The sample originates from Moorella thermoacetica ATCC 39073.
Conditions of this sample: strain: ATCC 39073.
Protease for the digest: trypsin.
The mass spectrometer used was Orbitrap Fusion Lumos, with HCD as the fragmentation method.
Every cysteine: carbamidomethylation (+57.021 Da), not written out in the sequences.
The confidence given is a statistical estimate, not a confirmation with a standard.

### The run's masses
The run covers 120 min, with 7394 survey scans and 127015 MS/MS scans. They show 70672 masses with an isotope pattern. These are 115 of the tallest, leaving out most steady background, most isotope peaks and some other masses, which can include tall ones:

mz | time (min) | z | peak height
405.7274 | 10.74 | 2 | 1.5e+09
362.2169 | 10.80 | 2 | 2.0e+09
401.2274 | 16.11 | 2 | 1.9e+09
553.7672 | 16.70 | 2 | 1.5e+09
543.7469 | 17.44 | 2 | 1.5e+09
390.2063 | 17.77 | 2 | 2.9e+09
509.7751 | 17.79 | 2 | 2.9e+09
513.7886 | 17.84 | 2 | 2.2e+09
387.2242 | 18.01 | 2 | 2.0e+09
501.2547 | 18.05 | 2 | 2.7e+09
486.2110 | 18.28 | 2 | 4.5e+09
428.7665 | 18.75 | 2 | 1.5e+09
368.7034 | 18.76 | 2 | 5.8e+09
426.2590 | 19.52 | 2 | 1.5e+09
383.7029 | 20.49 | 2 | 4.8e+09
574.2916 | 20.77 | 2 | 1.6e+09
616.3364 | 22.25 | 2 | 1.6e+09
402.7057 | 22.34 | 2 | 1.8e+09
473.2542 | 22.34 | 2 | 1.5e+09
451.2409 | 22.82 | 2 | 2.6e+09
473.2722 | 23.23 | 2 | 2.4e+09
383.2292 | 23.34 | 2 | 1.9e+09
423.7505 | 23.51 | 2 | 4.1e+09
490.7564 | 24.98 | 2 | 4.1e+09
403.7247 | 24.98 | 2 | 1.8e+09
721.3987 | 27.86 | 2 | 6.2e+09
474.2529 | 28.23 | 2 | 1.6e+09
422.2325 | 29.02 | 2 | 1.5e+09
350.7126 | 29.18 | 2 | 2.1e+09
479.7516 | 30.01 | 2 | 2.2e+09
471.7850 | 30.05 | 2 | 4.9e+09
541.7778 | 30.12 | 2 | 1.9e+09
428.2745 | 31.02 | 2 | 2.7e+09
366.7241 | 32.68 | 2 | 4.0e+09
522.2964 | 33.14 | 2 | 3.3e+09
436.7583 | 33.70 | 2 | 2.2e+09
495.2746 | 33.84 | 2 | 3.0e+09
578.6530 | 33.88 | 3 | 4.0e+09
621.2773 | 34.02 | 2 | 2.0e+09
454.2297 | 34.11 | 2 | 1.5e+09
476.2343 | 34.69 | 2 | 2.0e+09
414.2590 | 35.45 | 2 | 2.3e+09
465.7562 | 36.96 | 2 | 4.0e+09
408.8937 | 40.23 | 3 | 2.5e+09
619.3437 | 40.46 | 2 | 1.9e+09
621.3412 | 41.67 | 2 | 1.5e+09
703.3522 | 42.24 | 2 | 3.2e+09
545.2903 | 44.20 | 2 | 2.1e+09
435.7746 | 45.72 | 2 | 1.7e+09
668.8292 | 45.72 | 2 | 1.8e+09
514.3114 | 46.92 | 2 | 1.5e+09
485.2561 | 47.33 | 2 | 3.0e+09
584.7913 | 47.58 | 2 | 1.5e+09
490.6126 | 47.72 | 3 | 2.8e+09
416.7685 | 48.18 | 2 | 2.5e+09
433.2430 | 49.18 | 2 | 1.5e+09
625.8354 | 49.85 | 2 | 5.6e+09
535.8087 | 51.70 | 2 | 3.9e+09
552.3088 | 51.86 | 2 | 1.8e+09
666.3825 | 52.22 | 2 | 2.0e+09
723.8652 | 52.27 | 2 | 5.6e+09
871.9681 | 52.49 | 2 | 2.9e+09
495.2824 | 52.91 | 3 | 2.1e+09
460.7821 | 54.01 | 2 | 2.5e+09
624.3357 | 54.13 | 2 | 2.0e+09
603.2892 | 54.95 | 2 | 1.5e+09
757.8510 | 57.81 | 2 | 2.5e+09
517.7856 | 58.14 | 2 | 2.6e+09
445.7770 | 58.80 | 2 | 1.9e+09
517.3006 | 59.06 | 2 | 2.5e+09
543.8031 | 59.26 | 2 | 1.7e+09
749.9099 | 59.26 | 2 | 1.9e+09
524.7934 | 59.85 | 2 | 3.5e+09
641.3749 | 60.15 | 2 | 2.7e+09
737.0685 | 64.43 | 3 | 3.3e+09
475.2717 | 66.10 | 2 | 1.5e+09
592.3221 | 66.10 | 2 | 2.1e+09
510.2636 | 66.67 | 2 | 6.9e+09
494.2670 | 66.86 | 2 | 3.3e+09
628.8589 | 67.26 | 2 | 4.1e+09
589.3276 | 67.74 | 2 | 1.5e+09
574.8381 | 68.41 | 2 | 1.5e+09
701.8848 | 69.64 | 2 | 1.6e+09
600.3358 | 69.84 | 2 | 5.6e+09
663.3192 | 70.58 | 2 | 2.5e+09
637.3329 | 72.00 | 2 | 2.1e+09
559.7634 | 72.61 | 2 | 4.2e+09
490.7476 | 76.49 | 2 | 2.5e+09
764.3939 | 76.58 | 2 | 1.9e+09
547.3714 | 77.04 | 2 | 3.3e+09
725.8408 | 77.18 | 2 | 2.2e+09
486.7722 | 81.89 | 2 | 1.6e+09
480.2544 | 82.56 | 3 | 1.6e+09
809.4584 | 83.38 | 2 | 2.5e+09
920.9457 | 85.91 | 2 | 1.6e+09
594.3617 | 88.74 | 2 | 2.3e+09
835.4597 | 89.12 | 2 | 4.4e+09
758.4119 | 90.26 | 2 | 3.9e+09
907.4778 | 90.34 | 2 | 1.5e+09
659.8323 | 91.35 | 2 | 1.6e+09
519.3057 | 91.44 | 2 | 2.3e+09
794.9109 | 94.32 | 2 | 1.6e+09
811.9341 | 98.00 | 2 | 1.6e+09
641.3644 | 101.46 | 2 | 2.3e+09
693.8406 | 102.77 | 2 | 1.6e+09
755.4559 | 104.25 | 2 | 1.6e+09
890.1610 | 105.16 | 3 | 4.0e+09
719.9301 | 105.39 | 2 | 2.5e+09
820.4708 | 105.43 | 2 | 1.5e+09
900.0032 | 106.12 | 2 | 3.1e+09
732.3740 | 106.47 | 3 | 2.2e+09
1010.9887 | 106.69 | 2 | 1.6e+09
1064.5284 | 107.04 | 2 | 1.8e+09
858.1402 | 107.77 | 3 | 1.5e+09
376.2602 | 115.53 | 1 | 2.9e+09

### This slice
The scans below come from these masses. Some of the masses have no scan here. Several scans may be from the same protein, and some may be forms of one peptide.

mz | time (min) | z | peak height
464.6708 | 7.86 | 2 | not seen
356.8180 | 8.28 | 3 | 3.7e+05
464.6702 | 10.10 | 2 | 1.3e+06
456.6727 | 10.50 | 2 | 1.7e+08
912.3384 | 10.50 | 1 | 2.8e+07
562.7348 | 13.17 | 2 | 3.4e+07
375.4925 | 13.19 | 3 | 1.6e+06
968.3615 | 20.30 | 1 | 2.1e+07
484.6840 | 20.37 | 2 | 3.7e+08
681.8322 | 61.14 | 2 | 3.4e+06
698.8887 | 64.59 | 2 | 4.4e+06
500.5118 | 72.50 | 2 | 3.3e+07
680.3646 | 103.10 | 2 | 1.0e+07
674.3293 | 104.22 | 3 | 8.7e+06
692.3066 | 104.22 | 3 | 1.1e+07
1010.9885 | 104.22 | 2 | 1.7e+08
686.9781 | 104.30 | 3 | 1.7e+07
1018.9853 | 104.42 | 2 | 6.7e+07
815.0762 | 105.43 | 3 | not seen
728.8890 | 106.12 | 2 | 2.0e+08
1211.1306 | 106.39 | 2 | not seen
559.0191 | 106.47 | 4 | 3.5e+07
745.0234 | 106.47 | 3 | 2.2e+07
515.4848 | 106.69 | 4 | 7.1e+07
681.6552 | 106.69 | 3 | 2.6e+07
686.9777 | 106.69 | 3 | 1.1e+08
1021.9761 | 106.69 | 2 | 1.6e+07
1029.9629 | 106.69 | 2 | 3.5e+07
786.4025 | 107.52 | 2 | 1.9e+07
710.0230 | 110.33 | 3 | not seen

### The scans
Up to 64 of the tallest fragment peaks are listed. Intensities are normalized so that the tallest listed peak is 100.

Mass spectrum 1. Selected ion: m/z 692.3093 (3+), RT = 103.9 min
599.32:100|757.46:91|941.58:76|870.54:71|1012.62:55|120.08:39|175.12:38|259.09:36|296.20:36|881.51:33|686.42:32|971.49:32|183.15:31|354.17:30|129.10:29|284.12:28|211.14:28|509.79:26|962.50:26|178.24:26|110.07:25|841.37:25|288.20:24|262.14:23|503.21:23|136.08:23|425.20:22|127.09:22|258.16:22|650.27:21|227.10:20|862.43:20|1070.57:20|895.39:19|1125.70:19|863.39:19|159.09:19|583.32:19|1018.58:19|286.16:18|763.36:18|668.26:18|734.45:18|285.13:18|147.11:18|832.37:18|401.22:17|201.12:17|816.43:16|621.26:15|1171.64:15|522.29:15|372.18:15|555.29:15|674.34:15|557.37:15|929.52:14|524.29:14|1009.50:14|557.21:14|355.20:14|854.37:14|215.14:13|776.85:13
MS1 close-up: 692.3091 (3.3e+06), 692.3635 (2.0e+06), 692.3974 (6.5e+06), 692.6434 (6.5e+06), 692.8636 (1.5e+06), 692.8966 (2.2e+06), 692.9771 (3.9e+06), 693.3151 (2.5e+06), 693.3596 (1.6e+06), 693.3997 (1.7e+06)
Peaks accounted for: [(136.08, "imm. Y"), (159.09, "imm. W"), (175.12, "y_1"), (258.16, "a_2"), (286.16, "b_2"), (401.22, "y_3"), (599.32, "y_5"), (863.39, "y_15-CH4SO^2"), (895.39, "y_15^2"), (962.50, "y_8")]
Assignment: VWELM[Oxidation]DAVDSYIPTPER with a calcium ion in place of two protons (+37.947 Da) (unlocalised) (about even)
From: Elongation factor Tu (tuf, Q2RFP5), if the peptide is right

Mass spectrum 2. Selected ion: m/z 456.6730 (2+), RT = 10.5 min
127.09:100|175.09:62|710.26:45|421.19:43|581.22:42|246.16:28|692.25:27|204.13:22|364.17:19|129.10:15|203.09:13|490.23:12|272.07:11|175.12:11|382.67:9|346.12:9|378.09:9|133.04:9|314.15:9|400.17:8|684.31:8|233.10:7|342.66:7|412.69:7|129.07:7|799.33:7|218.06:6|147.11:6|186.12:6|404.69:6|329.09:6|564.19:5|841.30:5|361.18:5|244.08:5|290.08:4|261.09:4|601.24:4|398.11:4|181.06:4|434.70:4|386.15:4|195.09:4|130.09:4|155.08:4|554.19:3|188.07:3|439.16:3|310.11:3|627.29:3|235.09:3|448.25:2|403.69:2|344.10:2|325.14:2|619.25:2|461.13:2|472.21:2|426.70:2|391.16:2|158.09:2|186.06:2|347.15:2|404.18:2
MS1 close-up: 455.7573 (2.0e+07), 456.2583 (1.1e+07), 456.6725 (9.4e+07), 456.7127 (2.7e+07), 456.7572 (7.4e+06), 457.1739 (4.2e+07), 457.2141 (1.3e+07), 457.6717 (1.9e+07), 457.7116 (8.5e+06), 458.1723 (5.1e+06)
Peaks accounted for: [(129.10, "y_1-H2O"), (130.09, "y_1-NH3"), (133.04, "imm. C(cam)"), (147.11, "y_1"), (175.09, "a_2"), (186.12, "y_2-H2O"), (203.09, "b_2"), (204.13, "y_2"), (218.06, "internal CG"), (233.10, "internal ME-CO"), (261.09, "internal ME"), (272.07, "internal EC-H2O"), (290.08, "internal EC"), (364.17, "y_3"), (378.09, "internal CGC"), (421.19, "y_4"), (564.19, "y_5-NH3"), (581.22, "y_5"), (692.25, "y_6-H2O"), (710.26, "y_6"), (841.30, "y_7")]
Assignment: AMECGCGK (almost certain)
From: Elongation factor Tu (tuf, Q2RFP5)
Probable second peptide in the scan: LDGHEDAR [z=2] - y_2 246.16, y_3 361.18, y_4 490.23, y_5 627.29, y_6 684.31, y_7 799.33

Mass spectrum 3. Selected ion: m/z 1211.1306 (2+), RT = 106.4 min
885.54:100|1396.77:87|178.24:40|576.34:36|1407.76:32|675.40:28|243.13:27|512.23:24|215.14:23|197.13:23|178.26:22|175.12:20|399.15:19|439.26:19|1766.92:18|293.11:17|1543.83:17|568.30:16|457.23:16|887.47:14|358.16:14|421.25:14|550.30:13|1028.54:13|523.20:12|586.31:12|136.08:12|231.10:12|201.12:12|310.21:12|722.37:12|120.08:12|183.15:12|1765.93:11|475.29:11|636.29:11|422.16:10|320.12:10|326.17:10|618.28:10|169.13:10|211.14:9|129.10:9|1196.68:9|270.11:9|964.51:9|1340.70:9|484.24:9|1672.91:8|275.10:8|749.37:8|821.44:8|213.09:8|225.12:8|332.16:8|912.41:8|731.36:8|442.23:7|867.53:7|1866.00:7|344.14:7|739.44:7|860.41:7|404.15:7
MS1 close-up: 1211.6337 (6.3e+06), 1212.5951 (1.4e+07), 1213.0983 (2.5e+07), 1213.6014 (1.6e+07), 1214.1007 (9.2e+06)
Peaks accounted for: [(120.08, "imm. F"), (129.10, "y_1-H2O"), (136.08, "imm. Y"), (183.15, "internal IP-CO"), (201.12, "internal VT"), (211.14, "internal IP"), (213.09, "internal TE-H2O"), (215.14, "a_2"), (225.12, "b_2-H2O"), (231.10, "internal TE"), (243.13, "b_2"), (270.11, "internal PGD"), (275.10, "internal EY-H2O"), (293.11, "internal EY"), (310.21, "internal PIV"), (358.16, "internal DEI"), (399.15, "internal PGDE"), (404.15, "internal EYE-H2O"), (422.16, "internal EYE"), (439.26, "b_4-H2O"), (475.29, "y_5"), (512.23, "internal PGDEI"), (523.20, "internal TEYE"), (568.30, "b_5-H2O"), (576.34, "y_6"), (586.31, "b_5"), (675.40, "y_7"), (731.36, "b_6-H2O"), (749.37, "b_6"), (860.41, "b_7-H2O"), (867.53, "y_9-H2O"), (885.54, "y_9"), (1396.77, "y_14"), (1543.83, "y_15"), (1672.91, "y_16")]
Assignment: ELLTEYEFPGDEIPIVTGSALK (highly likely)
From: Elongation factor Tu (tuf, Q2RFP5)

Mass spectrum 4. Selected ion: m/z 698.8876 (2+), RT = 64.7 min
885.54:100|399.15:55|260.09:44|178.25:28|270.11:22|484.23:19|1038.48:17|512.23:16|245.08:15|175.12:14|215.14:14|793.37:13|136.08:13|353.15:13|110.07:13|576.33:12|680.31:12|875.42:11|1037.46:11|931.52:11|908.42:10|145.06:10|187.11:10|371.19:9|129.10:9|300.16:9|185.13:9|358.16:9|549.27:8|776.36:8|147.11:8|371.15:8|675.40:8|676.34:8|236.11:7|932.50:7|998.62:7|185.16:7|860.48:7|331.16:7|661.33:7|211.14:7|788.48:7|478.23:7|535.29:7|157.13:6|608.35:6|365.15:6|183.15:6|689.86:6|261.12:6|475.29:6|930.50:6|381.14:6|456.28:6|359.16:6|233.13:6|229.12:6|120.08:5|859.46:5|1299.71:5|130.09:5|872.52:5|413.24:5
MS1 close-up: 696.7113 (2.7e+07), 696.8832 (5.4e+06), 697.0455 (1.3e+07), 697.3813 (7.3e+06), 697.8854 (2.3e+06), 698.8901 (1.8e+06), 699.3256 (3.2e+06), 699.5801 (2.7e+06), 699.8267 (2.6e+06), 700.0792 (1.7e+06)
Relative to scan 3, this peptide measures about 1024.49 Da lighter. Recurring here: that scan's y_5, y_6, y_7 and y_9.
Peaks accounted for: [(129.10, "y_1-H2O"), (130.09, "y_1-NH3"), (147.11, "y_1"), (270.11, "b_3"), (358.16, "internal DEI"), (371.15, "a_4"), (381.14, "b_4-H2O"), (399.15, "b_4"), (475.29, "y_5"), (512.23, "b_5"), (576.33, "y_6"), (675.40, "y_7"), (788.48, "y_8"), (885.54, "y_9"), (998.62, "y_10"), (1299.71, "y_13")]
Assignment: PGDEIPIVTGSALK (almost certain)
From: Elongation factor Tu (tuf, Q2RFP5)

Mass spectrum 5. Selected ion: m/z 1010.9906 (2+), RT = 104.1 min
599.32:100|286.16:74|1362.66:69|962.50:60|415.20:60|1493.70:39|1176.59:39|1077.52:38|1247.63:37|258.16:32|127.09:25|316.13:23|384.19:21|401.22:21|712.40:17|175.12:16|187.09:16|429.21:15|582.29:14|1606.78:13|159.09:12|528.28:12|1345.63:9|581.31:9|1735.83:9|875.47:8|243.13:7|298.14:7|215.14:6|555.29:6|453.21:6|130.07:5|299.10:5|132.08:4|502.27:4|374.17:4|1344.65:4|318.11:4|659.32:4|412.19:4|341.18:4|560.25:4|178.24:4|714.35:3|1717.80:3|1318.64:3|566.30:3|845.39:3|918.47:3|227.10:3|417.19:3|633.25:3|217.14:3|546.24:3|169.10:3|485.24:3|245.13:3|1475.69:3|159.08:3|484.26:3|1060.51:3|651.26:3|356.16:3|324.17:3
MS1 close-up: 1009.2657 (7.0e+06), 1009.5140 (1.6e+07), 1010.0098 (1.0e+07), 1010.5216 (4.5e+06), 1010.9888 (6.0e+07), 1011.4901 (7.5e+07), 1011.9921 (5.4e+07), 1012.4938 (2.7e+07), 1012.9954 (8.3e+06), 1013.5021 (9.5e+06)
Peaks accounted for: [(159.09, "imm. W"), (175.12, "y_1"), (215.14, "internal EL-CO"), (217.14, "internal LM-CO"), (227.10, "internal PE"), (243.13, "internal EL"), (245.13, "internal LM"), (258.16, "a_2"), (286.16, "b_2"), (316.13, "internal WE"), (318.11, "internal MDA"), (374.17, "internal ELM"), (384.19, "y_3-NH3"), (401.22, "y_3"), (415.20, "b_3"), (429.21, "internal WEL"), (485.24, "y_4-NH3"), (502.27, "y_4"), (528.28, "b_4"), (581.31, "y_5-H2O"), (582.29, "y_5-NH3"), (599.32, "y_5"), (659.32, "b_5"), (712.40, "y_6"), (845.39, "b_7"), (875.47, "y_7"), (962.50, "y_8"), (1060.51, "y_9-NH3"), (1077.52, "y_9"), (1176.59, "y_10"), (1247.63, "y_11"), (1344.65, "y_12-H2O"), (1345.63, "y_12-NH3"), (1362.66, "y_12"), (1475.69, "y_13-H2O"), (1493.70, "y_13"), (1606.78, "y_14"), (1735.83, "y_15")]
Assignment: VWELMDAVDSYIPTPER (almost certain)
From: Elongation factor Tu (tuf, Q2RFP5)

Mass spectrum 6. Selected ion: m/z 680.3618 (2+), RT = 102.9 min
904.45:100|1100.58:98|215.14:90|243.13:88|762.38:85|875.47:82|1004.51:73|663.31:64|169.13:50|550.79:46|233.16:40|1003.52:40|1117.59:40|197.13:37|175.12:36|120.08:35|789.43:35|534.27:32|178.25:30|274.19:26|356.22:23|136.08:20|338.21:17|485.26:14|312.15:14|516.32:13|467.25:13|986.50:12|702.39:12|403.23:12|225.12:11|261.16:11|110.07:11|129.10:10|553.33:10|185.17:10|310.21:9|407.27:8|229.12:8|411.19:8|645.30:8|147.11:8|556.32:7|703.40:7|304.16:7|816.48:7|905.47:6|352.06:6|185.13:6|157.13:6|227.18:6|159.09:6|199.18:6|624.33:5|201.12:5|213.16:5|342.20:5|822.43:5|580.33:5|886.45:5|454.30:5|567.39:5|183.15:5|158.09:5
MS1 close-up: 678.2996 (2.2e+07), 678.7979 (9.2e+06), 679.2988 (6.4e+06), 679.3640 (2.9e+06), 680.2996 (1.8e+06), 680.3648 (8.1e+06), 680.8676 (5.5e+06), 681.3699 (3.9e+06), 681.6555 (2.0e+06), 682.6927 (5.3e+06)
Peaks accounted for: [(158.09, "y_1-NH3"), (175.12, "y_1"), (185.17, "internal LV-CO"), (199.18, "internal LL-CO"), (201.12, "internal VE-CO"), (213.16, "internal LV"), (215.14, "a_2"), (225.12, "b_2-H2O"), (227.18, "internal LL"), (229.12, "internal VE"), (243.13, "b_2"), (274.19, "y_2"), (342.20, "internal ELV"), (356.22, "b_3"), (403.23, "y_3"), (467.25, "b_4-H2O"), (485.26, "b_4"), (534.27, "y_4"), (550.79, "y_9-NH3^2"), (580.33, "b_5-H2O"), (645.30, "y_5-H2O"), (663.31, "y_5"), (762.38, "y_6"), (875.47, "y_7"), (986.50, "y_8-H2O"), (1004.51, "y_8"), (1100.58, "y_9-NH3"), (1117.59, "y_9")]
Assignment: ELLELVEMEVR (almost certain)
From: Elongation factor Tu (tuf, Q2RFP5)

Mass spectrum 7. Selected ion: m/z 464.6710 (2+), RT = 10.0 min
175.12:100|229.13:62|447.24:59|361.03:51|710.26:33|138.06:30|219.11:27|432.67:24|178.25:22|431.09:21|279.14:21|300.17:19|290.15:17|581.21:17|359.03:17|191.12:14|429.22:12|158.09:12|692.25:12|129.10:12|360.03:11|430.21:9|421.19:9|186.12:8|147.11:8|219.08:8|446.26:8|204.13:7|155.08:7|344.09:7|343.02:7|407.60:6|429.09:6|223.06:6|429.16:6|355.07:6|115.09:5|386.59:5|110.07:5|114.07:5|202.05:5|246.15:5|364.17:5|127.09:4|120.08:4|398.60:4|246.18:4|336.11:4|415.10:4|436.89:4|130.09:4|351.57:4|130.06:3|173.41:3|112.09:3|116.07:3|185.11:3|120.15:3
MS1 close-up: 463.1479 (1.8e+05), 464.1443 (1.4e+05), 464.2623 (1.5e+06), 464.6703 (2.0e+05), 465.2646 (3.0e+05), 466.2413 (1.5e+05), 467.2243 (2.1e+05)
Relative to scan 2, this peptide measures about 16.00 Da heavier. Shared peaks include scan 2's y_1, y_2, y_3, y_4, y_5 and y_6. Moved by the same mass: scan 2's b_2 to 219.08.
Peaks accounted for: [(129.10, "y_1-H2O"), (130.09, "y_1-NH3"), (147.11, "y_1"), (155.08, "b_2-CH4SO"), (186.12, "y_2-H2O"), (204.13, "y_2"), (219.08, "b_2"), (364.17, "y_3"), (421.19, "y_4"), (429.16, "y_7^2"), (432.67, "precursor-CH4SO^2"), (581.21, "y_5"), (692.25, "y_6-H2O"), (710.26, "y_6")]
Assignment: AM[Oxidation]ECGCGK (highly likely)
From: Elongation factor Tu (tuf, Q2RFP5)

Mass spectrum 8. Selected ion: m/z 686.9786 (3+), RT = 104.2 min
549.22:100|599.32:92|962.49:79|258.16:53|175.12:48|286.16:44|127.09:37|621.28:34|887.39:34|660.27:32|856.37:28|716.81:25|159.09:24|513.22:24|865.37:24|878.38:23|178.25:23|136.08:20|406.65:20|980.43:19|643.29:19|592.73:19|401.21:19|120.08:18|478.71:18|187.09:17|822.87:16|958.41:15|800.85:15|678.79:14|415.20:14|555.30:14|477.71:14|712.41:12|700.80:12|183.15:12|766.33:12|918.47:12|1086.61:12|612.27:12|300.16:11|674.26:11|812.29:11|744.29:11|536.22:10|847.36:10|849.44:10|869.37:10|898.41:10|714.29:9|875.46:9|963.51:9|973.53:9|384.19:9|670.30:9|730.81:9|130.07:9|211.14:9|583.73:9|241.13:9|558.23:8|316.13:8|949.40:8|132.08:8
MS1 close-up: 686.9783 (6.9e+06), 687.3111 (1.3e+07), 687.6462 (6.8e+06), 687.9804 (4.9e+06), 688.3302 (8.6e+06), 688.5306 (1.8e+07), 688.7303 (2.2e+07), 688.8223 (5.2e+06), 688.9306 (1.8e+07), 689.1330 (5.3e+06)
Compared with scan 5, the neutral mass is about 37.95 Da heavier. Recurring here: that scan's b_2, b_3, y_1, y_3, y_5, y_6, y_7 and y_8.
Peaks accounted for: [(136.08, "imm. Y"), (159.09, "imm. W"), (175.12, "y_1"), (183.15, "internal IP-CO"), (211.14, "internal IP"), (258.16, "a_2"), (286.16, "b_2"), (300.16, "y_5^2"), (316.13, "internal WE"), (384.19, "y_3-NH3"), (401.21, "y_3"), (415.20, "b_3"), (599.32, "y_5"), (700.80, "y_12^2"), (712.41, "y_6"), (766.33, "y_13^2"), (812.29, "b_6"), (822.87, "y_14^2"), (875.46, "y_7"), (878.38, "y_15-H2O^2"), (887.39, "y_15^2"), (962.49, "y_8"), (980.43, "y_16^2")]
Assignment: VWELMDAVDSYIPTPER with a calcium ion in place of two protons (+37.947 Da) (unlocalised) (highly likely)
From: Elongation factor Tu (tuf, Q2RFP5)

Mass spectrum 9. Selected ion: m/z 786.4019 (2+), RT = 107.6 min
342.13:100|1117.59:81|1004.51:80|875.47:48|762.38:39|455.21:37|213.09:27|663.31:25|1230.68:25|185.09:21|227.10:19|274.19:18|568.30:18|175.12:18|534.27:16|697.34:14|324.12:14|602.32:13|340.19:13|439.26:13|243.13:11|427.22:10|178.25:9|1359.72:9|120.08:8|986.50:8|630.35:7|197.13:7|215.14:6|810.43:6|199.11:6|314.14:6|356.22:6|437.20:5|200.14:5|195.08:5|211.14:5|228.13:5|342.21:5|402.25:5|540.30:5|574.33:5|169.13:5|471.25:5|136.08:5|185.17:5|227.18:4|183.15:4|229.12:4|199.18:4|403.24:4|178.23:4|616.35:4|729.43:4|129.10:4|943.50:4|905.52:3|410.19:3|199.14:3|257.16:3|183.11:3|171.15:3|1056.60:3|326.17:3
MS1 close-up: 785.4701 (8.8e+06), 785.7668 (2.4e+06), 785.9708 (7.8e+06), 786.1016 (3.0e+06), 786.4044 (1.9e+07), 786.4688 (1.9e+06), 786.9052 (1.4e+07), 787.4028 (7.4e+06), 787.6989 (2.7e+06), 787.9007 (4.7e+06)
Against scan 6, the neutral mass is about 212.08 Da heavier. Recurring here: that scan's y_1, y_2, y_4, y_5, y_6, y_7, y_8 and y_9. Shifted by that mass: scan 6's b_2 to 455.21 (b_4 here), b_3 to 568.30 (b_5 here), b_4 to 697.34 (b_6 here).
Peaks accounted for: [(175.12, "y_1"), (185.09, "a_2"), (195.08, "b_2-H2O"), (199.11, "internal PE-CO"), (199.18, "internal LL-CO"), (213.09, "b_2"), (215.14, "internal EL-CO"), (227.10, "internal PE"), (227.18, "internal LL"), (229.12, "internal VE"), (243.13, "internal EL"), (257.16, "y_2-NH3"), (274.19, "y_2"), (314.14, "a_3"), (324.12, "b_3-H2O"), (340.19, "internal PEL"), (342.13, "b_3"), (356.22, "internal ELL"), (427.22, "a_4"), (437.20, "b_4-H2O"), (455.21, "b_4"), (471.25, "internal ELVE"), (534.27, "y_4"), (540.30, "a_5"), (568.30, "b_5"), (663.31, "y_5"), (697.34, "b_6"), (762.38, "y_6"), (810.43, "b_7"), (875.47, "y_7"), (986.50, "y_8-H2O"), (1004.51, "y_8"), (1117.59, "y_9"), (1230.68, "y_10"), (1359.72, "y_11")]
Assignment: DPELLELVEMEVR (almost certain)
From: Elongation factor Tu (tuf, Q2RFP5)

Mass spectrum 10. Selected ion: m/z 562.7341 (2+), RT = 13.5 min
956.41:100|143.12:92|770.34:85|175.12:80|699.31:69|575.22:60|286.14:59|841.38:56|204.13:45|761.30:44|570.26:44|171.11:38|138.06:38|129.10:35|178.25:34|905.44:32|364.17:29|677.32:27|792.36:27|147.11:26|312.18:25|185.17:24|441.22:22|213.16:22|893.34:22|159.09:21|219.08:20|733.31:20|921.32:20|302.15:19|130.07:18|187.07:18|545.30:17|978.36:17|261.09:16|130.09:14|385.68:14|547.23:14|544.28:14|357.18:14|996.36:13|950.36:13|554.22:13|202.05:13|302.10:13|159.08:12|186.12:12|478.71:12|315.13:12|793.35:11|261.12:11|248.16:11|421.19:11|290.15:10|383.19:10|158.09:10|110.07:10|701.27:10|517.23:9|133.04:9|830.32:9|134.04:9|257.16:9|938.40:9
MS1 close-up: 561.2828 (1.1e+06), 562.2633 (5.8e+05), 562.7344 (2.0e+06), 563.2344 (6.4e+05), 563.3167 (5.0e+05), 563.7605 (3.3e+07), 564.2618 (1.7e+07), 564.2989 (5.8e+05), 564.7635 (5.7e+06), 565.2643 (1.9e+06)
Peaks accounted for: [(129.10, "y_1-H2O"), (130.09, "y_1-NH3"), (133.04, "imm. C(cam)"), (147.11, "y_1"), (159.09, "imm. W"), (186.12, "y_2-H2O"), (204.13, "y_2"), (364.17, "y_3"), (547.23, "a_4"), (554.22, "precursor-NH3^2"), (575.22, "b_4"), (733.31, "a_5"), (761.30, "b_5"), (950.36, "y_7-H2O"), (978.36, "b_7")]
Assignment: RECEWCGK (almost certain)
From: Elongation factor Tu (tuf, Q2RFP5)

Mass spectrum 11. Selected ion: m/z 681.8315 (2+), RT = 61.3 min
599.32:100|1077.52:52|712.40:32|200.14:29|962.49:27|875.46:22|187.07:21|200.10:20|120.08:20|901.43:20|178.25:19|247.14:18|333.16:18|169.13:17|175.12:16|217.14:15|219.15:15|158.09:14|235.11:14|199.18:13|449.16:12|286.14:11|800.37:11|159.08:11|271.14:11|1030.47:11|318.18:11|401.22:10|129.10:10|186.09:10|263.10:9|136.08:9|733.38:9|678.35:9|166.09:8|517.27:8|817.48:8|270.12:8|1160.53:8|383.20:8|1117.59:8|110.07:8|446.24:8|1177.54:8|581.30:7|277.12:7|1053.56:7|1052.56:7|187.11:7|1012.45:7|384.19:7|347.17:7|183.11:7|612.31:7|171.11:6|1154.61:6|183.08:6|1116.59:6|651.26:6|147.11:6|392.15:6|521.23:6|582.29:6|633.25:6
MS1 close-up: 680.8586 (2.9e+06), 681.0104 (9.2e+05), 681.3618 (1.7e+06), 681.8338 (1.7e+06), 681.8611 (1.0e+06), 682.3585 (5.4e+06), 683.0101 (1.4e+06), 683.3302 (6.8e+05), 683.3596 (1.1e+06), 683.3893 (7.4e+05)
Compared with scan 5, the neutral mass is about 658.32 Da lighter. The peaks in common include scan 5's y_1, y_5, y_6, y_7, y_8 and y_9. Shifted by that mass: scan 5's b_7 to 187.07 (b_2 here).
Peaks accounted for: [(136.08, "imm. Y"), (158.09, "y_1-NH3"), (159.08, "a_2"), (171.11, "internal AV"), (175.12, "y_1"), (187.07, "b_2"), (286.14, "b_3"), (383.20, "y_3-H2O"), (384.19, "y_3-NH3"), (581.30, "y_5-H2O"), (582.29, "y_5-NH3"), (599.32, "y_5"), (633.25, "b_6-H2O"), (712.40, "y_6"), (875.46, "y_7"), (962.49, "y_8"), (1077.52, "y_9")]
Assignment: DAVDSYIPTPER (almost certain)
From: Elongation factor Tu (tuf, Q2RFP5)

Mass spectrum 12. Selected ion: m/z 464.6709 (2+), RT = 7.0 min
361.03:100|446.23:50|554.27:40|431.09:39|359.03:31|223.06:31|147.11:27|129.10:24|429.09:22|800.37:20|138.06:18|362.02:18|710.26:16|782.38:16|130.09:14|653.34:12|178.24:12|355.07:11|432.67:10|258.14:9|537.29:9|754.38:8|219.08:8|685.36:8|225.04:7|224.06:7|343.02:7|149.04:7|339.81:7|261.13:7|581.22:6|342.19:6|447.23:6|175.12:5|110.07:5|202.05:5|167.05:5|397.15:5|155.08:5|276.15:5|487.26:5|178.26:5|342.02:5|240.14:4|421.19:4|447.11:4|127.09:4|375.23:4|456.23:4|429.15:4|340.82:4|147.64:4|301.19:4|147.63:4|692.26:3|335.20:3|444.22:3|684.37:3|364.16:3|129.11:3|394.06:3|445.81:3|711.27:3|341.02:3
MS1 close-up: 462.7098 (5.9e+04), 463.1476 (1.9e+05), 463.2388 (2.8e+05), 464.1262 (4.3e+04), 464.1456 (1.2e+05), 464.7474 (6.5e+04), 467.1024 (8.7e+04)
Same precursor as scan 7, but 3 min earlier. The peaks in common include that scan's b_2, y_1, y_3, y_4, y_5, y_6 and y_7^2.
Peaks accounted for: [(129.10, "y_1-H2O"), (130.09, "y_1-NH3"), (147.11, "y_1"), (155.08, "b_2-CH4SO"), (219.08, "b_2"), (364.16, "y_3"), (397.15, "y_7-CH4SO^2"), (421.19, "y_4"), (429.15, "y_7^2"), (432.67, "precursor-CH4SO^2"), (581.22, "y_5"), (692.26, "y_6-H2O"), (710.26, "y_6")]
Assignment: AM[Oxidation]ECGCGK (highly likely)
From: Elongation factor Tu (tuf, Q2RFP5)
Probable second peptide in the scan: RANPDVEK [z=2] - y_2 276.15, b_3 342.19, b_5 554.27, b_6 653.34, b_7 782.38

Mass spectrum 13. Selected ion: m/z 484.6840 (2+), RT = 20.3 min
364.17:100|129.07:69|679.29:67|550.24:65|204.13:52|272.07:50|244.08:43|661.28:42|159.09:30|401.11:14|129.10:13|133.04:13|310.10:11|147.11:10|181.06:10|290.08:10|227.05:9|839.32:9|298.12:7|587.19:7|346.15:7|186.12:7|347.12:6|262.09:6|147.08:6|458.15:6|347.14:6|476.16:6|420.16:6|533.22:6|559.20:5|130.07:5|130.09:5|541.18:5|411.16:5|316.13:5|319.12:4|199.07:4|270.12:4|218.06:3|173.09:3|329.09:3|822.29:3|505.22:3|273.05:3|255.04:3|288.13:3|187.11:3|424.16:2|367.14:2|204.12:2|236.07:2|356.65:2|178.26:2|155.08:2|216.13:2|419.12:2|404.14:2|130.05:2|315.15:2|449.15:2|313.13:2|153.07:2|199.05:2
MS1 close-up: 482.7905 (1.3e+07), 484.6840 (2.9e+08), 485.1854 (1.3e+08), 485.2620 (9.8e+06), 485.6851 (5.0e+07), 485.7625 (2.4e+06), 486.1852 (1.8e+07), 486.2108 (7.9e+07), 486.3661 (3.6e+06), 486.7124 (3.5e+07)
Against scan 10, this peptide measures about 156.10 Da lighter. Shared peaks include that scan's y_1, y_2 and y_3. Moved by the same mass: scan 10's b_4 to 419.12 (b_3 here).
Peaks accounted for: [(129.10, "y_1-H2O"), (130.09, "y_1-NH3"), (133.04, "imm. C(cam)"), (147.11, "y_1"), (159.09, "imm. W"), (186.12, "y_2-H2O"), (187.11, "y_2-NH3"), (204.13, "y_2"), (218.06, "internal CG"), (262.09, "a_2"), (272.07, "b_2-H2O"), (288.13, "internal EW-CO"), (290.08, "b_2"), (298.12, "internal EW-H2O"), (316.13, "internal EW"), (319.12, "internal WC-CO"), (346.15, "y_3-H2O"), (347.12, "internal WC"), (347.14, "y_3-NH3"), (364.17, "y_3"), (401.11, "b_3-H2O"), (404.14, "internal WCG"), (411.16, "y_6-H2O^2"), (419.12, "b_3"), (420.16, "y_6^2"), (458.15, "internal CEW-H2O"), (476.16, "internal CEW"), (533.22, "y_4-NH3"), (550.24, "y_4"), (587.19, "b_4-H2O"), (661.28, "y_5-H2O"), (679.29, "y_5"), (822.29, "y_6-NH3"), (839.32, "y_6")]
Assignment: ECEWCGK (almost certain)
From: Elongation factor Tu (tuf, Q2RFP5)

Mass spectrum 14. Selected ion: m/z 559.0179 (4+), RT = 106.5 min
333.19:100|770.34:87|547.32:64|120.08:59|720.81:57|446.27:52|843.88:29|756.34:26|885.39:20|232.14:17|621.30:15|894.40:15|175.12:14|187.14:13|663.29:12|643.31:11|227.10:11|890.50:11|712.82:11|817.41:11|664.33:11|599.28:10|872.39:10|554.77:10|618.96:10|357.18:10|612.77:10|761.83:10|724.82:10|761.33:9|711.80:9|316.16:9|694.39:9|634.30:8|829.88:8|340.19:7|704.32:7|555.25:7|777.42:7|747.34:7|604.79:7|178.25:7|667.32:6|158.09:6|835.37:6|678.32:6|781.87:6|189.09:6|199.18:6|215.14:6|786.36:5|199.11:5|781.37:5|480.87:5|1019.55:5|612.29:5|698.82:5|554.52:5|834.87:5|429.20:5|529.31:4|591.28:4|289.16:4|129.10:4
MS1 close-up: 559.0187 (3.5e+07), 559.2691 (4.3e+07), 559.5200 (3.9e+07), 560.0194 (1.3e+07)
Peaks accounted for: [(120.08, "imm. F"), (158.09, "y_1-NH3"), (175.12, "y_1"), (187.14, "internal TI-CO"), (189.09, "a_2"), (215.14, "internal TI"), (232.14, "y_2"), (316.16, "y_3-NH3"), (333.19, "y_3"), (446.27, "y_4"), (529.31, "y_5-H2O"), (547.32, "y_5"), (554.52, "precursor-H2O^4"), (554.77, "precursor-NH3^4"), (634.30, "y_11-H2O^2"), (643.31, "y_11^2"), (663.29, "b_11^2"), (694.39, "y_6"), (704.32, "b_6"), (711.80, "b_12-H2O^2"), (720.81, "b_12^2"), (761.33, "b_13-H2O^2"), (761.83, "b_13-NH3^2"), (770.34, "b_13^2"), (817.41, "b_7"), (834.87, "b_14-H2O^2"), (835.37, "b_14-NH3^2"), (843.88, "b_14^2"), (885.39, "b_15-H2O^2"), (894.40, "b_15^2")]
Assignment: DTDKPFLMPIEDVFTITGR with a calcium ion in place of two protons (+37.947 Da); the site is not settled (highly likely)
From: Elongation factor Tu (tuf, Q2RFP5)

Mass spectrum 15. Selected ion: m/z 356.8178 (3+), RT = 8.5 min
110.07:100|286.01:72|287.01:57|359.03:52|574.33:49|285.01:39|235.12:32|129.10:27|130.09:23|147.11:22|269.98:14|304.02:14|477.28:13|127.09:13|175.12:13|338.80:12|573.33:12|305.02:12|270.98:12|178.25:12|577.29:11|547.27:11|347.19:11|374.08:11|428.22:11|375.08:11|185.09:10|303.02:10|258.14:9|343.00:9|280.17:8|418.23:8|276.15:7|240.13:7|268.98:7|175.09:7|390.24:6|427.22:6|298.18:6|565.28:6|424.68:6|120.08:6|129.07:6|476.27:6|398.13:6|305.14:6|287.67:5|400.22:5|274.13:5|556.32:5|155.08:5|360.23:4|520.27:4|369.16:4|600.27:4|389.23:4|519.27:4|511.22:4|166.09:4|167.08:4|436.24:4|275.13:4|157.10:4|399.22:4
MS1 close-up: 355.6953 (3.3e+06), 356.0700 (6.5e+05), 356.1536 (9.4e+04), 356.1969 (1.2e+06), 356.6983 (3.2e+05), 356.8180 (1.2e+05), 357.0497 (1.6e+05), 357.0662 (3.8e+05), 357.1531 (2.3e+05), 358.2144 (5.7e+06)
Against scan 2, the neutral mass is about 156.10 Da heavier. Moved by the same mass: that scan's y_2 to 360.23 (y_3 here), y_3 to 520.27 (y_4 here), y_4 to 577.29 (y_5 here).
Peaks accounted for: [(175.09, "a_2"), (175.12, "y_1"), (360.23, "y_3"), (369.16, "y_6^2"), (424.68, "y_7-H2O^2"), (520.27, "y_4"), (577.29, "y_5")]
Assignment: AMECGCGKR (highly likely)
From: Elongation factor Tu (tuf, Q2RFP5)

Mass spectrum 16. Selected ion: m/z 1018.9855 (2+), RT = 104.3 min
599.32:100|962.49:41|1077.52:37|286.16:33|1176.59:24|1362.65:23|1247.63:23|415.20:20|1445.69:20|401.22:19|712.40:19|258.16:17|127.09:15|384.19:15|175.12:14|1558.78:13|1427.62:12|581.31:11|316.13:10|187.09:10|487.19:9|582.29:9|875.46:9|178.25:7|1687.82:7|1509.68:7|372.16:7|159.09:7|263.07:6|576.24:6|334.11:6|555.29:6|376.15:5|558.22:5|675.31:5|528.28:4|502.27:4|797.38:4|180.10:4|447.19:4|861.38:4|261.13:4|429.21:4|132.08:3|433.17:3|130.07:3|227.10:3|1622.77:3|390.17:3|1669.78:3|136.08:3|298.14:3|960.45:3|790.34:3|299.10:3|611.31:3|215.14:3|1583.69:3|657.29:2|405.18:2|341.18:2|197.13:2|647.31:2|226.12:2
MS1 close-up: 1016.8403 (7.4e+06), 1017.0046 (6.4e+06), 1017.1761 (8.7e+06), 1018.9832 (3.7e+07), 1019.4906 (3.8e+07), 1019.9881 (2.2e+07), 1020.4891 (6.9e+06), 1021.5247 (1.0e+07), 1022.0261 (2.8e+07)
Relative to scan 5, this peptide measures about 15.99 Da heavier. Recurring here: that scan's y_5, y_6, y_7, y_8, y_9, y_10, y_11 and y_12. Moved by the same mass: scan 5's b_7 to 861.38, y_13 to 1509.68, y_14 to 1622.77.
Peaks accounted for: [(136.08, "imm. Y"), (159.09, "imm. W"), (175.12, "y_1"), (227.10, "internal PE"), (258.16, "a_2"), (261.13, "internal LM[Oxidation]"), (263.07, "internal M[Oxidation]D"), (286.16, "b_2"), (316.13, "internal WE"), (334.11, "internal M[Oxidation]DA"), (372.16, "internal ELM[Oxidation]-H2O"), (376.15, "internal LM[Oxidation]D"), (384.19, "y_3-NH3"), (390.17, "internal ELM[Oxidation]"), (401.22, "y_3"), (415.20, "b_3"), (429.21, "internal WEL"), (433.17, "internal M[Oxidation]DAV"), (447.19, "internal LM[Oxidation]DA"), (502.27, "y_4"), (528.28, "b_4"), (581.31, "y_5-H2O"), (582.29, "y_5-NH3"), (599.32, "y_5"), (712.40, "y_6"), (790.34, "b_6"), (797.38, "b_7-CH4SO"), (861.38, "b_7"), (875.46, "y_7"), (960.45, "b_8"), (962.49, "y_8"), (1077.52, "y_9"), (1176.59, "y_10"), (1247.63, "y_11"), (1362.65, "y_12"), (1445.69, "y_13-CH4SO"), (1509.68, "y_13"), (1558.78, "y_14-CH4SO"), (1622.77, "y_14"), (1687.82, "y_15-CH4SO")]
Assignment: VWELM[Oxidation]DAVDSYIPTPER (almost certain)
From: Elongation factor Tu (tuf, Q2RFP5)

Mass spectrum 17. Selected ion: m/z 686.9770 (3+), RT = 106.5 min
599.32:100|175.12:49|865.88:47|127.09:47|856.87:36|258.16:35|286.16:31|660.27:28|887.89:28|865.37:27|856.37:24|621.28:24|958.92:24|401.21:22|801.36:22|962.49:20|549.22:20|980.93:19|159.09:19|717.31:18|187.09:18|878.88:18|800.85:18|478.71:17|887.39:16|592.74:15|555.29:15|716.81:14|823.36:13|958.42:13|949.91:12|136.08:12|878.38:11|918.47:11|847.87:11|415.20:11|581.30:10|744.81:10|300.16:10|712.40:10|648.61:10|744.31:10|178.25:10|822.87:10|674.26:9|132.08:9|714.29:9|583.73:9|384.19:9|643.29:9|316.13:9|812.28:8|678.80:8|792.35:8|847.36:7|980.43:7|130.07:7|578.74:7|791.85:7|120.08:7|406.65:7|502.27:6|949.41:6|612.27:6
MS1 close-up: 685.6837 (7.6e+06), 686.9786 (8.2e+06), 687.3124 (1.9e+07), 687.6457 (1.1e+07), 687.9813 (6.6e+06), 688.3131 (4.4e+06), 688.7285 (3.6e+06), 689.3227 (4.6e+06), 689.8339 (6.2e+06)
The same precursor as scan 8, but 2 min later. Recurring here: that scan's y_3, y_5, y_5^2, y_6, y_8, y_14^2, y_15^2 and y_16^2.
Peaks accounted for: [(136.08, "imm. Y"), (159.09, "imm. W"), (175.12, "y_1"), (258.16, "a_2"), (286.16, "b_2"), (300.16, "y_5^2"), (384.19, "y_3-NH3"), (401.21, "y_3"), (415.20, "b_3"), (502.27, "y_4"), (581.30, "y_5-H2O"), (599.32, "y_5"), (712.40, "y_6"), (822.87, "y_14^2"), (823.36, "y_14^2 isotope"), (878.38, "y_15-H2O^2"), (878.88, "y_15-NH3^2"), (887.39, "y_15^2"), (887.89, "y_15^2 isotope"), (962.49, "y_8"), (980.43, "y_16^2")]
Assignment: VWELMDAVDSYIPTPER and a calcium ion in place of two protons (+37.947 Da), position not fixed by the fragments (highly likely)
From: Elongation factor Tu (tuf, Q2RFP5)

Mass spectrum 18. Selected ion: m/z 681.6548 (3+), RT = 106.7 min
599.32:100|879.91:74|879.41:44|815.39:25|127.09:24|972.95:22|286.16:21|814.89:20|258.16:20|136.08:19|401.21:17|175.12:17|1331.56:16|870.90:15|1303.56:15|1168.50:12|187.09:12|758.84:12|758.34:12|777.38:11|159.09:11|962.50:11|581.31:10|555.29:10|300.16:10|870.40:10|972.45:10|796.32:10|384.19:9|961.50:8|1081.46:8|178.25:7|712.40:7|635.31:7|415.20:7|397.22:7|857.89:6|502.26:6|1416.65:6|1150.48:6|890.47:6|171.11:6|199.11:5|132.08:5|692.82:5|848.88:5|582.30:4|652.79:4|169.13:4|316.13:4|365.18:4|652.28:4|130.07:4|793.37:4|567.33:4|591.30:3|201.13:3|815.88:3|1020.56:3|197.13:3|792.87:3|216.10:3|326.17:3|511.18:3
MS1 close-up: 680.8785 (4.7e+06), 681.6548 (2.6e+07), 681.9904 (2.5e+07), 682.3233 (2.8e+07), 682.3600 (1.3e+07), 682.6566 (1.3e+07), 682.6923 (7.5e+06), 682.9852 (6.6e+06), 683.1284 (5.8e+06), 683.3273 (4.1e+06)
Against scan 5, this peptide measures about 21.98 Da heavier. The peaks in common include that scan's b_2, b_3, y_1, y_3, y_4, y_5, y_6 and y_8.
Peaks accounted for: [(136.08, "imm. Y"), (159.09, "imm. W"), (171.11, "internal AV"), (175.12, "y_1"), (199.11, "internal PT"), (258.16, "a_2"), (286.16, "b_2"), (300.16, "y_5^2"), (316.13, "internal WE"), (384.19, "y_3-NH3"), (401.21, "y_3"), (415.20, "b_3"), (502.26, "y_4"), (511.18, "internal ELMD[Cation:Na]"), (581.31, "y_5-H2O"), (599.32, "y_5"), (692.82, "y_12^2"), (712.40, "y_6"), (758.34, "y_13^2"), (758.84, "y_13^2 isotope"), (814.89, "y_14^2"), (815.39, "y_14^2 isotope"), (870.40, "y_15-H2O^2"), (870.90, "y_15-H2O^2 isotope"), (879.41, "y_15^2"), (879.91, "y_15^2 isotope"), (962.50, "y_8"), (972.45, "y_16^2"), (972.95, "y_16^2 isotope"), (1081.46, "b_9"), (1150.48, "b_10-H2O"), (1168.50, "b_10"), (1303.56, "a_11"), (1331.56, "b_11")]
Assignment: VWELMDAVDSYIPTPER and a sodium ion in place of a proton (+21.982 Da), position not fixed by the fragments (highly likely)
From: Elongation factor Tu (tuf, Q2RFP5)

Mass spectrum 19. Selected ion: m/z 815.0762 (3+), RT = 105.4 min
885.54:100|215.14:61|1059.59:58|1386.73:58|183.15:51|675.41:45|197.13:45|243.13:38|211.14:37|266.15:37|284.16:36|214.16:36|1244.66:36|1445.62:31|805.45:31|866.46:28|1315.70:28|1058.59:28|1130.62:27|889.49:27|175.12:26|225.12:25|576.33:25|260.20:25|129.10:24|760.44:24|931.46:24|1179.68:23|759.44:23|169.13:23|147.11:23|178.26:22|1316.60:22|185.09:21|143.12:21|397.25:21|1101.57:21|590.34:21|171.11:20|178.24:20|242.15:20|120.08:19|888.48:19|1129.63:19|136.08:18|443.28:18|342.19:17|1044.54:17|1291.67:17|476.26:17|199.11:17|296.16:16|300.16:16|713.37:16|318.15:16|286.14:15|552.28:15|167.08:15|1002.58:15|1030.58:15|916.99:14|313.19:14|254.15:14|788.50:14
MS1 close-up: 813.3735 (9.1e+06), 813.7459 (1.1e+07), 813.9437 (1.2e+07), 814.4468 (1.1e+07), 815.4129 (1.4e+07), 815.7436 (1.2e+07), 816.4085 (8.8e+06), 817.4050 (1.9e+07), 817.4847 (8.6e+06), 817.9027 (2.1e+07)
Peaks accounted for: [(120.08, "imm. F"), (129.10, "y_1-H2O"), (136.08, "imm. Y"), (147.11, "y_1"), (215.14, "a_2"), (225.12, "b_2-H2O"), (243.13, "b_2"), (260.20, "y_2"), (443.28, "y_9^2"), (576.33, "y_6"), (675.41, "y_7"), (788.50, "y_8"), (885.54, "y_9"), (1445.62, "b_12")]
Assignment: ELLTEYEFPGDEIPIVTGSALK plus a sodium ion in place of a proton (+21.982 Da), site not determined (about even)
From: Elongation factor Tu (tuf, Q2RFP5), if the peptide is right

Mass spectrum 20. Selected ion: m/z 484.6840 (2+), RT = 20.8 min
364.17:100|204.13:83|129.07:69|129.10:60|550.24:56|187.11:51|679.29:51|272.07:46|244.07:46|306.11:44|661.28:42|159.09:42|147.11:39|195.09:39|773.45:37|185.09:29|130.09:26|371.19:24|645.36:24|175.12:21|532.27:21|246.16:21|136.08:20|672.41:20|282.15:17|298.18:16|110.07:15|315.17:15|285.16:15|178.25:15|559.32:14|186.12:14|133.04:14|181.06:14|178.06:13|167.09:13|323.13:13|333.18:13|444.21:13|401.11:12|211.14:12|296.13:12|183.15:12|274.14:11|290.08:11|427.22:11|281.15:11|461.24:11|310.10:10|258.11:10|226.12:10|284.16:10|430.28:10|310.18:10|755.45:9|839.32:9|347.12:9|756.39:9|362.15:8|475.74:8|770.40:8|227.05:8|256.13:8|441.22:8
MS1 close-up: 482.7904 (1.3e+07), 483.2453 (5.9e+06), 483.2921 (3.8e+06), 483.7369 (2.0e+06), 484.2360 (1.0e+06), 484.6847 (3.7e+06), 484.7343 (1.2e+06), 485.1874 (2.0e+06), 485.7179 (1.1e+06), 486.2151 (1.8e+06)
The same precursor as scan 13 and at about the same time. Shared peaks include that scan's b_2, y_1, y_2, y_3, y_4, y_5 and y_6.
Peaks accounted for: [(129.10, "y_1-H2O"), (130.09, "y_1-NH3"), (133.04, "imm. C(cam)"), (147.11, "y_1"), (159.09, "imm. W"), (186.12, "y_2-H2O"), (187.11, "y_2-NH3"), (204.13, "y_2"), (272.07, "b_2-H2O"), (290.08, "b_2"), (364.17, "y_3"), (401.11, "b_3-H2O"), (550.24, "y_4"), (661.28, "y_5-H2O"), (679.29, "y_5"), (839.32, "y_6")]
Assignment: ECEWCGK (almost certain)
From: Elongation factor Tu (tuf, Q2RFP5)

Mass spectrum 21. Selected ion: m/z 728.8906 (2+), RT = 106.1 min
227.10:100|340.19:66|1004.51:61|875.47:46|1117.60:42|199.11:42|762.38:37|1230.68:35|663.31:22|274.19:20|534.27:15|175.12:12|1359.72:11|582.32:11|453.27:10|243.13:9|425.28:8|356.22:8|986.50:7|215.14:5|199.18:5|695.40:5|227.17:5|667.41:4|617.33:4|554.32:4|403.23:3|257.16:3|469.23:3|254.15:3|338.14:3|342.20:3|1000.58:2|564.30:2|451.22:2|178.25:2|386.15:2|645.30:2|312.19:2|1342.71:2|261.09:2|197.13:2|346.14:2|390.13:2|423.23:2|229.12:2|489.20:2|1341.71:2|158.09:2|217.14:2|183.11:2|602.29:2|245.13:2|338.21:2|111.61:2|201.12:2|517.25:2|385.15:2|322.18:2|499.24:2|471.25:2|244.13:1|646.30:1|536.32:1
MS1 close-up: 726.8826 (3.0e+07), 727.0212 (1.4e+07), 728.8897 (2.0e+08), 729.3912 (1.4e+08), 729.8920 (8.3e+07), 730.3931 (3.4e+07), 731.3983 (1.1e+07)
Compared with scan 6, this peptide measures about 97.06 Da heavier. Shared peaks include that scan's y_2, y_3, y_4, y_5, y_6, y_7, y_8 and y_9. Shifted by that mass: scan 6's b_2 to 340.19 (b_3 here), b_3 to 453.27 (b_4 here), b_4 to 582.32 (b_5 here).
Peaks accounted for: [(158.09, "y_1-NH3"), (175.12, "y_1"), (199.11, "a_2"), (199.18, "internal LL-CO"), (201.12, "internal VE-CO"), (215.14, "internal EL-CO"), (227.10, "b_2"), (227.17, "internal LL"), (229.12, "internal VE"), (243.13, "internal EL"), (257.16, "y_2-NH3"), (261.09, "internal EM"), (274.19, "y_2"), (312.19, "a_3"), (322.18, "b_3-H2O"), (338.21, "internal ELL-H2O"), (340.19, "b_3"), (342.20, "internal ELV"), (356.22, "internal ELL"), (390.13, "internal EME"), (403.23, "y_3"), (425.28, "a_4"), (453.27, "b_4"), (471.25, "internal ELVE"), (489.20, "internal VEME"), (534.27, "y_4"), (554.32, "a_5"), (564.30, "b_5-H2O"), (582.32, "b_5"), (645.30, "y_5-H2O"), (663.31, "y_5"), (667.41, "a_6"), (695.40, "b_6"), (762.38, "y_6"), (875.47, "y_7"), (986.50, "y_8-H2O"), (1004.51, "y_8"), (1117.60, "y_9"), (1230.68, "y_10"), (1341.71, "y_11-H2O"), (1342.71, "y_11-H2O isotope"), (1359.72, "y_11")]
Assignment: PELLELVEMEVR (almost certain)
From: Elongation factor Tu (tuf, Q2RFP5)

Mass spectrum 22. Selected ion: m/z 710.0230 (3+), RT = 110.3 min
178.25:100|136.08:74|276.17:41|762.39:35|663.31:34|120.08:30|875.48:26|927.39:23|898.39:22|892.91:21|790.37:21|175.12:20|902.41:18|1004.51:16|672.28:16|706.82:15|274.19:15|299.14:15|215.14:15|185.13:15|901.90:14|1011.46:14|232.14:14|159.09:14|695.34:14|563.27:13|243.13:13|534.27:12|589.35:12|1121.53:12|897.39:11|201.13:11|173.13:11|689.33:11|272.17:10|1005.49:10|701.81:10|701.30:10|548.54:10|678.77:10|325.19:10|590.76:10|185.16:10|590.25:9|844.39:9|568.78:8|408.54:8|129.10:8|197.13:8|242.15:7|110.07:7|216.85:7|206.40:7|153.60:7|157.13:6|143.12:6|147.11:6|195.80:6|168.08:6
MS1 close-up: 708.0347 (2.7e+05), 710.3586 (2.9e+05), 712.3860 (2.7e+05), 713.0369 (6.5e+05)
Compared with scan 9, this peptide measures about 556.26 Da heavier. The peaks in common include scan 9's y_1, y_2, y_4, y_5, y_6, y_7 and y_8. Shifted by that mass: that scan's b_3 to 898.39 (b_8 here), b_4 to 1011.46 (b_9 here).
Peaks accounted for: [(175.12, "y_1"), (274.19, "y_2"), (534.27, "y_4"), (663.31, "y_5"), (672.28, "b_6"), (762.39, "y_6"), (875.48, "y_7"), (898.39, "b_8"), (1004.51, "y_8"), (1011.46, "b_9")]
Assignment: VDQVDDPELLELVEMEVR (almost certain)
From: Elongation factor Tu (tuf, Q2RFP5)

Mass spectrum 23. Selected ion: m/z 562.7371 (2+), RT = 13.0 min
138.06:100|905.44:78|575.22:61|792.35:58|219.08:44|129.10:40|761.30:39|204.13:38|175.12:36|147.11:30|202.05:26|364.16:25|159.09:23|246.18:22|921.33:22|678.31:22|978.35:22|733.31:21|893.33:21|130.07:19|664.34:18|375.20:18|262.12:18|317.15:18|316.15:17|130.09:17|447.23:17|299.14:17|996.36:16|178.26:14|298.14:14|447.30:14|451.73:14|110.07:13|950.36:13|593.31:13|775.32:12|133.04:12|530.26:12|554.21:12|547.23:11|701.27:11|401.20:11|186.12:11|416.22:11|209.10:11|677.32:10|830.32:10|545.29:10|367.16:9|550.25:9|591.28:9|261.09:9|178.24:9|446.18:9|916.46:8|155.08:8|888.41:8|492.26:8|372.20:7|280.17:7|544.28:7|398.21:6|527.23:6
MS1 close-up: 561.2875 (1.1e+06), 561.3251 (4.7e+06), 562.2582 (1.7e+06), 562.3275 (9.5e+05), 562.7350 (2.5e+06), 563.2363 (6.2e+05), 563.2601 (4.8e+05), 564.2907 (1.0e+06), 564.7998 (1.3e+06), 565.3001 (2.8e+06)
The same precursor as scan 10 and at about the same time. Recurring here: that scan's b_4, b_5, b_7, y_1, y_2 and y_3.
Peaks accounted for: [(129.10, "y_1-H2O"), (130.09, "y_1-NH3"), (133.04, "imm. C(cam)"), (147.11, "y_1"), (159.09, "imm. W"), (186.12, "y_2-H2O"), (204.13, "y_2"), (364.16, "y_3"), (446.18, "b_3"), (547.23, "a_4"), (550.25, "y_4"), (575.22, "b_4"), (733.31, "a_5"), (761.30, "b_5"), (893.33, "a_6"), (921.33, "b_6"), (950.36, "y_7-H2O"), (978.35, "b_7")]
Assignment: RECEWCGK (almost certain)
From: Elongation factor Tu (tuf, Q2RFP5)

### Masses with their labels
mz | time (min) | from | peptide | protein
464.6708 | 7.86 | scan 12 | AM[Oxidation]ECGCGK | tuf
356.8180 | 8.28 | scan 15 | AMECGCGKR | tuf
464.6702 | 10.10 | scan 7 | AM[Oxidation]ECGCGK | tuf
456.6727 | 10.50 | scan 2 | AMECGCGK | tuf
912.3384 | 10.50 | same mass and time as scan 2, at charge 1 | AMECGCGK | tuf
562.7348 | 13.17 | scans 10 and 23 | RECEWCGK | tuf
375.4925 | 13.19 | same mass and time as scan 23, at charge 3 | RECEWCGK | tuf
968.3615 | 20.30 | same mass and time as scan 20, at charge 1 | ECEWCGK | tuf
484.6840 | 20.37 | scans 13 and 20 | ECEWCGK | tuf
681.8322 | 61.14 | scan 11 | DAVDSYIPTPER | tuf
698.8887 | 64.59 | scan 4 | PGDEIPIVTGSALK | tuf
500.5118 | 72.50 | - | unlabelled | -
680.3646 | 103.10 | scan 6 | ELLELVEMEVR | tuf
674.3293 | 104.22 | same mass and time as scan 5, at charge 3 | VWELMDAVDSYIPTPER | tuf
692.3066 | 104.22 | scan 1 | VWELM[Oxidation]DAVDSYIPTPER plus a calcium ion in place of two protons (+37.947 Da), site not determined (only a guess) | tuf, if the peptide is right
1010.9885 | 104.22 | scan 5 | VWELMDAVDSYIPTPER | tuf
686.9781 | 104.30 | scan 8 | VWELMDAVDSYIPTPER and a calcium ion in place of two protons (+37.947 Da), position not fixed by the fragments | tuf
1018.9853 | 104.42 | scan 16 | VWELM[Oxidation]DAVDSYIPTPER | tuf
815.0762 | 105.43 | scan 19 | ELLTEYEFPGDEIPIVTGSALK with a sodium ion in place of a proton (+21.982 Da); the site is not settled (only a guess) | tuf, if the peptide is right
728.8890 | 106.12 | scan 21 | PELLELVEMEVR | tuf
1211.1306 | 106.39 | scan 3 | ELLTEYEFPGDEIPIVTGSALK | tuf
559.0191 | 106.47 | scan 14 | DTDKPFLMPIEDVFTITGR with a calcium ion in place of two protons (+37.947 Da) (unlocalised) | tuf
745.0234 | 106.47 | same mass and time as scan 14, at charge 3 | DTDKPFLMPIEDVFTITGR with a calcium ion in place of two protons (+37.947 Da); the site is not settled | tuf
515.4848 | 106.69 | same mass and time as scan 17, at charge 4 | VWELMDAVDSYIPTPER and a calcium ion in place of two protons (+37.947 Da), position not fixed by the fragments | tuf
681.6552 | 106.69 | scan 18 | VWELMDAVDSYIPTPER with a sodium ion in place of a proton (+21.982 Da) (unlocalised) | tuf
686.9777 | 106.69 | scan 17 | VWELMDAVDSYIPTPER + a calcium ion in place of two protons (+37.947 Da) (site open) | tuf
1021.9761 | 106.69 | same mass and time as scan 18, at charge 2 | VWELMDAVDSYIPTPER with a sodium ion in place of a proton (+21.982 Da) (unlocalised) | tuf
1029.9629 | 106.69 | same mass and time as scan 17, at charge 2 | VWELMDAVDSYIPTPER and a calcium ion in place of two protons (+37.947 Da), position not fixed by the fragments | tuf
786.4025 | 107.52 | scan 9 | DPELLELVEMEVR | tuf
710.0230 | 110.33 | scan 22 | VDQVDDPELLELVEMEVR | tuf

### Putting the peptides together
- Scans 2, 3, 4, 5, 6, 7, 8, 9, 10, 11, 12, 13, 14, 15, 16, 17, 18, 20, 21, 22 and 23: 13 peptides of Elongation factor Tu (tuf, Q2RFP5). These scans cover residues 138-229 of its 400 residues. Scans 1 and 19 may belong here too.